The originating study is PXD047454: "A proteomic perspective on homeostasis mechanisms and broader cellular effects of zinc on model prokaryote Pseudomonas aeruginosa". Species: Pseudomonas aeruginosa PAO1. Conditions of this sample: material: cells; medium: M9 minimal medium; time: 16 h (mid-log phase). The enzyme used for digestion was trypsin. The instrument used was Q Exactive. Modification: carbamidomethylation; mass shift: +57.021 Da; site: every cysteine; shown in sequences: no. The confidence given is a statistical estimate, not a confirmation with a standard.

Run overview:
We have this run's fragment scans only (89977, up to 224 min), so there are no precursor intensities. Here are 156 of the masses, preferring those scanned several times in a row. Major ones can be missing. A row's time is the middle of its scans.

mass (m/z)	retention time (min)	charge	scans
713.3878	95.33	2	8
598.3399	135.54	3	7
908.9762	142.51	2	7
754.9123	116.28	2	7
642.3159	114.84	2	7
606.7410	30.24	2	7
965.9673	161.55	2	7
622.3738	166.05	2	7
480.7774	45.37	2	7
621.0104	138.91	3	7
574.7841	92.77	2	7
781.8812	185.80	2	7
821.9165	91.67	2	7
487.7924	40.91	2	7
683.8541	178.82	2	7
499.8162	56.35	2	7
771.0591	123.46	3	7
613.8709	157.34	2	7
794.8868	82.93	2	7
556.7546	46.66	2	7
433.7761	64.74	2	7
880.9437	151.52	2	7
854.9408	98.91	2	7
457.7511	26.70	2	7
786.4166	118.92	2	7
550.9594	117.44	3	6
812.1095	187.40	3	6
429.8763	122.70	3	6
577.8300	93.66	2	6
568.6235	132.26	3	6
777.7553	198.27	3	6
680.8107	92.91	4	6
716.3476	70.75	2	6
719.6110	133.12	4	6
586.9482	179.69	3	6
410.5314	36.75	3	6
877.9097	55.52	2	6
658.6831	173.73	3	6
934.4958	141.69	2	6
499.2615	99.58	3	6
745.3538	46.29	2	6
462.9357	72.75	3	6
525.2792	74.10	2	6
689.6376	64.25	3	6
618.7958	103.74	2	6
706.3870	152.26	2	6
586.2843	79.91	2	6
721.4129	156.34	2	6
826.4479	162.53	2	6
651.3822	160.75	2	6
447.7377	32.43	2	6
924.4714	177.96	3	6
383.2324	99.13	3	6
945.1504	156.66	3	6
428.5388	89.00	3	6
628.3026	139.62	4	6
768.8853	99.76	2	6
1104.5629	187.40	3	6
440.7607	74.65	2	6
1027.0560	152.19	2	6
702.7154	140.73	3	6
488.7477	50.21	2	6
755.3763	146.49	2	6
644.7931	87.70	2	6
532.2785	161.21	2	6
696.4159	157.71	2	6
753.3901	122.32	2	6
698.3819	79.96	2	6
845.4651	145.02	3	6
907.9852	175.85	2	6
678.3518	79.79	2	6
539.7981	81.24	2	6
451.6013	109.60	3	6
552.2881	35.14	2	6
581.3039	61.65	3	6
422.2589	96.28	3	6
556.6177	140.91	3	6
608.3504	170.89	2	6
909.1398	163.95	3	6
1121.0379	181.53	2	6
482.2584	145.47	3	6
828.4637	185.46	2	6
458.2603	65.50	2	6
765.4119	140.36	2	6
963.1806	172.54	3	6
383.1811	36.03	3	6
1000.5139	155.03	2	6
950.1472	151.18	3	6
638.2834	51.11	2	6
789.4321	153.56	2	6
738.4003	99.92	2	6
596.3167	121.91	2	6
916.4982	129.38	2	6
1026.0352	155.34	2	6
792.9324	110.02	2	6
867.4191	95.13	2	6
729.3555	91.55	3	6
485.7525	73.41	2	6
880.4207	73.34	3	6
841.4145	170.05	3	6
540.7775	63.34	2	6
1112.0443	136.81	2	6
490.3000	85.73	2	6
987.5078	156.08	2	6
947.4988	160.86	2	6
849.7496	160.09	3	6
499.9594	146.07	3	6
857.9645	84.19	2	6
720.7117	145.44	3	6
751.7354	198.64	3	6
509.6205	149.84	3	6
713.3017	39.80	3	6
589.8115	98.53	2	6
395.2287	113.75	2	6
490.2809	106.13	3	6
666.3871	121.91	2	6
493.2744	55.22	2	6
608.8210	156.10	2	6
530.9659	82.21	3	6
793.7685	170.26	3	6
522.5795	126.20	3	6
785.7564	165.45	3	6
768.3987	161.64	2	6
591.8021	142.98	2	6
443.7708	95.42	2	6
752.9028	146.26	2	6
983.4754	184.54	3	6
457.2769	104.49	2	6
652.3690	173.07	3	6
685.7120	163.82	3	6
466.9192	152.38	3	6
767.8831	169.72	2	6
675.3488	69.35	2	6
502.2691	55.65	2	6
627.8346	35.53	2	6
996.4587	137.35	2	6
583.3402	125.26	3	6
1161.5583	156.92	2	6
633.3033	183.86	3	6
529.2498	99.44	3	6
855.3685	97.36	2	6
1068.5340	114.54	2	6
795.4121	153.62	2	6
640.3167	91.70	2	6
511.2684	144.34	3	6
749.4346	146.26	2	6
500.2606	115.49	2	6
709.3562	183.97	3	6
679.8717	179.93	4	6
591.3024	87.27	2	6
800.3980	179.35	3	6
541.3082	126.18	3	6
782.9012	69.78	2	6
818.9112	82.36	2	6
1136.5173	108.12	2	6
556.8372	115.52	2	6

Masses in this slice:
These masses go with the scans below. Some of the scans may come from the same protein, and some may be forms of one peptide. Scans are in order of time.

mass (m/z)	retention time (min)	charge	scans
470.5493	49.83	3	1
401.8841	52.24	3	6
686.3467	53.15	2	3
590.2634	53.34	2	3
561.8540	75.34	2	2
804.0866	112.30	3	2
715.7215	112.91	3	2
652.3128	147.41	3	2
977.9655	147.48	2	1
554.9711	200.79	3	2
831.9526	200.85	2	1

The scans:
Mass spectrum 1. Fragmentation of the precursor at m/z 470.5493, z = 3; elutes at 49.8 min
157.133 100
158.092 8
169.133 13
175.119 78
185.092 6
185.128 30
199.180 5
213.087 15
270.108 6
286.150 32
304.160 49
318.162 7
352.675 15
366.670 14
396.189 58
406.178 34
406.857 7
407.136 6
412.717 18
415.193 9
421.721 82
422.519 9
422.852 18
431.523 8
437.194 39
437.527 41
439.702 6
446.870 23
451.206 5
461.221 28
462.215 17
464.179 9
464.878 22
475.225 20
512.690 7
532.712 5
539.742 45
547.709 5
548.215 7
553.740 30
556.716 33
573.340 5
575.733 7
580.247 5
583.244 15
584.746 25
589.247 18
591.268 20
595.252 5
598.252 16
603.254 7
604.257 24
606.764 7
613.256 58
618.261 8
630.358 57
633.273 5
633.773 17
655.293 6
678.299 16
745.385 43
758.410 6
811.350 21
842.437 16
Assignment: none found

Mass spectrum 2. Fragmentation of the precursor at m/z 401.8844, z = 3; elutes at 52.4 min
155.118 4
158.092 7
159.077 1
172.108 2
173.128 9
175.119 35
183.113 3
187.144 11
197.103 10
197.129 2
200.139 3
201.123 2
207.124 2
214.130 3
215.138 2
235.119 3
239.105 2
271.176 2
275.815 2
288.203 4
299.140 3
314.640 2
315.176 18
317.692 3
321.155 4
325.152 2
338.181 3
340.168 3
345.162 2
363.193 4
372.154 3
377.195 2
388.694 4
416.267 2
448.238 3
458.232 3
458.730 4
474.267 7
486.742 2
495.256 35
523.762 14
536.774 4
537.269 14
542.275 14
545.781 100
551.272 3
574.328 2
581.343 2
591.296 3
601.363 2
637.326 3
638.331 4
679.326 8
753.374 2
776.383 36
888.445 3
Assignment: LTGRPHGFYR (prob. 0.99)
Source protein: Small ribosomal subunit protein uS14 (rpsN, Q9HWE8)
Peak annotations:
m/z 175.119: y1
m/z 338.181: y2
m/z 542.275: y4
m/z 679.326: y5
m/z 340.168: y5++
m/z 776.383: y6
m/z 388.694: y6++
m/z 495.256: y8++
m/z 545.781: y9++
m/z 215.138: b2
m/z 158.092: y1-NH3
m/z 321.155: y2-NH3
m/z 458.232: y7-NH3++
m/z 486.742: y8-NH3++
m/z 536.774: y9-H2O++
m/z 537.269: y9-NH3++
m/z 197.129: b2-H2O
m/z 187.144: a2
m/z 159.077: int TG
m/z 207.124: int PH-CO
m/z 214.130: int GR
m/z 235.119: int PH
m/z 315.176: int TGR
m/z 448.238: int GRPH

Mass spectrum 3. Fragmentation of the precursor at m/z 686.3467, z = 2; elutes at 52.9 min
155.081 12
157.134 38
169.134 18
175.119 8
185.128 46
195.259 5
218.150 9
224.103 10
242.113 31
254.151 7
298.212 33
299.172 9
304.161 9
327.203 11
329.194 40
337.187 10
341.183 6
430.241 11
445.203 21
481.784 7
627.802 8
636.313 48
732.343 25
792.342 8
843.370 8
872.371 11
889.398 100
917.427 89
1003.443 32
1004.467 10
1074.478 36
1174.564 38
Assignment: AIIANPNSSAEER (prob. 0.99)
Source protein: Small ribosomal subunit protein uS14 (rpsN, Q9HWE8)
Peak annotations:
m/z 175.119: y1
m/z 304.161: y2
m/z 792.342: y7
m/z 889.398: y8
m/z 445.203: y8++
m/z 1003.443: y9
m/z 1074.478: y10
m/z 185.128: b2
m/z 298.212: b3
m/z 872.371: y8-NH3
m/z 157.134: a2
m/z 299.172: int IAN

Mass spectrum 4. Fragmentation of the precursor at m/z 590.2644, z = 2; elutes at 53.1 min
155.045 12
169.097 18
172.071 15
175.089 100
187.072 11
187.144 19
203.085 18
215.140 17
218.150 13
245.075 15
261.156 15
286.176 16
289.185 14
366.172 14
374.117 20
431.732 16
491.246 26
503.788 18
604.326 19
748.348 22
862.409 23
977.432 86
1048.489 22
Assignment: MADEELSDAAK (prob. 0.99)
Source protein: non-specific serine/threonine protein kinase (PA4673.16, C6JW54)
Peak annotations:
m/z 218.150: y2
m/z 289.185: y3
m/z 491.246: y5
m/z 604.326: y6
m/z 862.409: y8
m/z 977.432: y9
m/z 1048.489: y10
m/z 203.085: b2
m/z 175.089: a2
m/z 187.072: int AD
m/z 245.075: int DE
m/z 374.117: int DEE

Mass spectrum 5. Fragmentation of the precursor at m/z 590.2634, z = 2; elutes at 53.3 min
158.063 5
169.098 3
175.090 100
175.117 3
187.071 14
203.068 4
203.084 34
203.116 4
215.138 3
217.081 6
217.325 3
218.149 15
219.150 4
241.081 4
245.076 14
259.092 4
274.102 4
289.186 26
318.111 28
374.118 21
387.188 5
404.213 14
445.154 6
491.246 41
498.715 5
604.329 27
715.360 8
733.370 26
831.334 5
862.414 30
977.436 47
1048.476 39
The same precursor as scan 4 and at about the same time. Shared peaks include that scan's b2, y2, y3, y5, y6, y8, y9 and y10.
Assignment: MADEELSDAAK (prob. 0.99)
Source protein: non-specific serine/threonine protein kinase (PA4673.16, C6JW54)
Peak annotations:
m/z 218.149: y2
m/z 289.186: y3
m/z 404.213: y4
m/z 491.246: y5
m/z 604.329: y6
m/z 733.370: y7
m/z 862.414: y8
m/z 977.436: y9
m/z 1048.476: y10
m/z 203.084: b2
m/z 318.111: b3
m/z 387.188: y4-NH3
m/z 715.360: y7-H2O
m/z 175.090: a2
m/z 187.071: int AD
m/z 203.068: int SD
m/z 217.081: int DE-CO
m/z 241.081: int EE-H2O
m/z 245.076: int DE
m/z 259.092: int EE
m/z 274.102: int SDA
m/z 374.118: int DEE
m/z 445.154: int ADEE

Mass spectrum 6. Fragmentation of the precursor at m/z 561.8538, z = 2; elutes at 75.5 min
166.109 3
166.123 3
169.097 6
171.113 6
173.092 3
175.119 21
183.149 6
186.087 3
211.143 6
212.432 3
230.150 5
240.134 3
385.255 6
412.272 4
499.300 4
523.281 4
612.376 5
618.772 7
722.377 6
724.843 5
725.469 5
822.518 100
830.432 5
Assignment: ATKPLLNPLR (prob. 0.99)
Source protein: Uncharacterized protein PA0392 (PA0392, P25254)
Peak annotations:
m/z 175.119: y1
m/z 385.255: y3
m/z 499.300: y4
m/z 612.376: y5
m/z 725.469: y6
m/z 822.518: y7
m/z 173.092: b2
m/z 183.149: int PL-CO
m/z 211.143: int PL
m/z 230.150: int TK

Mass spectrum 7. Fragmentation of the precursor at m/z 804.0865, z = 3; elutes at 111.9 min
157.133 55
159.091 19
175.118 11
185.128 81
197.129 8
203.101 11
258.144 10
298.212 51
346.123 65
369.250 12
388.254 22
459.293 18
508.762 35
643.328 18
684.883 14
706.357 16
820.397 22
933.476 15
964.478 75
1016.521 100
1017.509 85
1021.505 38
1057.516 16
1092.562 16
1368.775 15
Relative to scan 3, the neutral mass is about 1038.56 Da heavier. Shared peaks include that scan's b2 and b3. Moved by the same mass, divided by the ion's charge: scan 3's y8++ to 964.478 (y17++ here).
Assignment: AIIANPNSSAEERWNAQVALQK (prob. 0.90)
Source protein: Small ribosomal subunit protein uS14 (rpsN, Q9HWE8)
Peak annotations:
m/z 388.254: y3
m/z 459.293: y4
m/z 964.478: y17++
m/z 1021.505: y18++
m/z 185.128: b2
m/z 298.212: b3
m/z 369.250: b4
m/z 258.144: y2-NH3
m/z 157.133: a2
m/z 159.091: immonium W

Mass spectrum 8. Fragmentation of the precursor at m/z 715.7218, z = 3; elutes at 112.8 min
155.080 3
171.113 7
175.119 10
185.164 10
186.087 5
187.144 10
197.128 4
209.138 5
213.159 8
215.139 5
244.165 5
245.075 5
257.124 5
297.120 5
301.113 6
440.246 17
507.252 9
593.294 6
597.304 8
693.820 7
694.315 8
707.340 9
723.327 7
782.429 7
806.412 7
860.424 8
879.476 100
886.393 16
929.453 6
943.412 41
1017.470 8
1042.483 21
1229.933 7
Assignment: LGEQGALLDGQALPATGHQIR (prob. 0.60)
Source protein: Phosphoribosylglycinamide formyltransferase (purN, Q9I514), if the peptide is right
Peak annotations:
m/z 175.119: y1
m/z 879.476: y8
m/z 440.246: y8++
m/z 171.113: b2
m/z 782.429: b8
m/z 257.124: int QGA
m/z 301.113: int DGQ

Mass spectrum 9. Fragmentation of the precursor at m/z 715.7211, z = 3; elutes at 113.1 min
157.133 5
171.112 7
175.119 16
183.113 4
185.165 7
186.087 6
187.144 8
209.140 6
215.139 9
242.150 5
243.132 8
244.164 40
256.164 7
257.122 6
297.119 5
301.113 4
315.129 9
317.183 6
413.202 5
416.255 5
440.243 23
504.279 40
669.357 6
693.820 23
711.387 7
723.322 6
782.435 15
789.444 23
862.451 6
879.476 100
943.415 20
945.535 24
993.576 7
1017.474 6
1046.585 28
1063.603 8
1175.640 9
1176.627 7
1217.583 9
Assignment: LGEQGALLDGQALPATGHQIR (prob. 0.90)
Source protein: Phosphoribosylglycinamide formyltransferase (purN, Q9I514)
Peak annotations:
m/z 175.119: y1
m/z 711.387: y6
m/z 879.476: y8
m/z 440.243: y8++
m/z 1063.603: y10
m/z 171.112: b2
m/z 669.357: b7
m/z 782.435: b8
m/z 862.451: y8-NH3
m/z 186.087: int QG
m/z 242.150: int QI
m/z 257.122: int QGA
m/z 297.119: int GEQ-H2O
m/z 301.113: int DGQ
m/z 315.129: int GEQ
Apparently also in the isolation window: AAIETGVATLPYPK, charge 2, m/z 715.90; its peaks: y2 244.164, b3 256.164, y4 504.279, y7 789.444, y9 945.535, y10 1046.585

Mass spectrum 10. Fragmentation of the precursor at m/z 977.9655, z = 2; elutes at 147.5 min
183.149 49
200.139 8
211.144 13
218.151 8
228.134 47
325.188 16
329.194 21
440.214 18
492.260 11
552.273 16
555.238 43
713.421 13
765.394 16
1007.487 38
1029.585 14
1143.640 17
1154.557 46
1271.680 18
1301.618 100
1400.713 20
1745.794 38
Assignment: PLNDDVFFNQSSVYGPR (prob. 0.99)
Source protein: non-specific serine/threonine protein kinase (PA4673.16, C6JW54)
Peak annotations:
m/z 329.194: y3
m/z 492.260: y4
m/z 765.394: y7
m/z 1007.487: y9
m/z 1154.557: y10
m/z 1301.618: y11
m/z 1400.713: y12
m/z 211.144: b2
m/z 325.188: b3
m/z 440.214: b4
m/z 555.238: b5
m/z 183.149: a2
m/z 200.139: int LN-CO
m/z 228.134: int LN

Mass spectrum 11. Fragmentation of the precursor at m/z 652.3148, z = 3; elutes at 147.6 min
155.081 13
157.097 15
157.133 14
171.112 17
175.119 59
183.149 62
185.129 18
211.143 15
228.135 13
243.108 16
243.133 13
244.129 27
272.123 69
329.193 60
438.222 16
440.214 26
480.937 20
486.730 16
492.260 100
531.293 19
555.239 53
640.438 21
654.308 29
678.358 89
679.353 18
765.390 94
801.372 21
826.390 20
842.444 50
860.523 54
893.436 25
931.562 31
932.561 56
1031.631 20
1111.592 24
The same neutral mass as scan 10, at another charge and at about the same time. The peaks in common include scan 10's b2, b4, b5, y3, y4 and y7.
Assignment: PLNDDVFFNQSSVYGPR (prob. 0.99)
Source protein: non-specific serine/threonine protein kinase (PA4673.16, C6JW54)
Peak annotations:
m/z 175.119: y1
m/z 329.193: y3
m/z 492.260: y4
m/z 678.358: y6
m/z 765.390: y7
m/z 893.436: y8
m/z 211.143: b2
m/z 440.214: b4
m/z 555.239: b5
m/z 654.308: b6
m/z 801.372: b7
m/z 438.222: y8-H2O++
m/z 183.149: a2
m/z 155.081: int GP
m/z 228.135: int LN
m/z 243.108: int NQ

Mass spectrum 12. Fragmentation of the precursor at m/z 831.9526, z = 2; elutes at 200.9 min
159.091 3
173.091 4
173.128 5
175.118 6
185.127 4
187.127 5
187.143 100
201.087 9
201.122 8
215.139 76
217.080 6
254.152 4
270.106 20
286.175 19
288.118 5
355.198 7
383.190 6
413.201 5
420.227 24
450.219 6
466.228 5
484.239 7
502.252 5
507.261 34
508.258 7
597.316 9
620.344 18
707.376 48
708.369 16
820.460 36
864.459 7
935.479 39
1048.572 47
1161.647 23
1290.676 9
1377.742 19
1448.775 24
Assignment: TLASELLDISLSCLK (prob. 0.99)
Source protein: non-specific serine/threonine protein kinase (PA4673.16, C6JW54)
Peak annotations:
m/z 420.227: y3
m/z 507.261: y4
m/z 620.344: y5
m/z 707.376: y6
m/z 820.460: y7
m/z 935.479: y8
m/z 1048.572: y9
m/z 1161.647: y10
m/z 1290.676: y11
m/z 1377.742: y12
m/z 1448.775: y13
m/z 215.139: b2
m/z 286.175: b3
m/z 502.252: b5
m/z 355.198: b4-H2O
m/z 484.239: b5-H2O
m/z 597.316: b6-H2O
m/z 187.143: a2
m/z 173.128: int IS-CO
m/z 185.127: int LA
m/z 201.122: int IS
m/z 217.080: int SE
m/z 270.106: int ASE-H2O
m/z 288.118: int ASE

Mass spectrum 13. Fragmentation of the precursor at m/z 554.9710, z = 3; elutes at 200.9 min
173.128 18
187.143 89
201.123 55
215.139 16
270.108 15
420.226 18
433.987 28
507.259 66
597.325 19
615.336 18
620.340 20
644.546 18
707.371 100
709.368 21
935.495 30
Same neutral mass as scan 12, at another charge and at about the same time. The peaks in common include scan 12's b2, y3, y4, y5, y6 and y8.
Assignment: TLASELLDISLSCLK (prob. 0.99)
Source protein: non-specific serine/threonine protein kinase (PA4673.16, C6JW54)
Peak annotations:
m/z 420.226: y3
m/z 507.259: y4
m/z 620.340: y5
m/z 707.371: y6
m/z 935.495: y8
m/z 215.139: b2
m/z 615.336: b6
m/z 597.325: b6-H2O
m/z 187.143: a2
m/z 173.128: int IS-CO
m/z 201.123: int IS

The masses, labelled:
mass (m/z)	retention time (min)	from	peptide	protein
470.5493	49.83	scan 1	unassigned	-
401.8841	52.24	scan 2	LTGRPHGFYR	rpsN
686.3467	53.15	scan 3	AIIANPNSSAEER	rpsN
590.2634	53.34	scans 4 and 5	MADEELSDAAK	non-specific serine/threonine protein kinase (C6JW54)
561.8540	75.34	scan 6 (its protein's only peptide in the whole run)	ATKPLLNPLR	PA0392 (rests on one peptide)
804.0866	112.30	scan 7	AIIANPNSSAEERWNAQVALQK	rpsN
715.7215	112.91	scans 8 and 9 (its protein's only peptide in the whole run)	LGEQGALLDGQALPATGHQIR	purN (rests on one peptide)
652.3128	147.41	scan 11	PLNDDVFFNQSSVYGPR	non-specific serine/threonine protein kinase (C6JW54)
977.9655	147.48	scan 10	PLNDDVFFNQSSVYGPR	non-specific serine/threonine protein kinase (C6JW54)
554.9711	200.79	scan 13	TLASELLDISLSCLK	non-specific serine/threonine protein kinase (C6JW54)
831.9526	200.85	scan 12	TLASELLDISLSCLK	non-specific serine/threonine protein kinase (C6JW54)

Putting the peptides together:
- Scans 2, 3 and 7: 3 peptides of Small ribosomal subunit protein uS14 (rpsN, Q9HWE8). These scans cover residues 29-50 and 66-75 of its 101 residues.
- Scans 4, 5, 10, 11, 12 and 13: 3 peptides of non-specific serine/threonine protein kinase (PA4673.16, C6JW54). These scans cover residues 160-170, 253-267 and 312-328 of its 357 residues.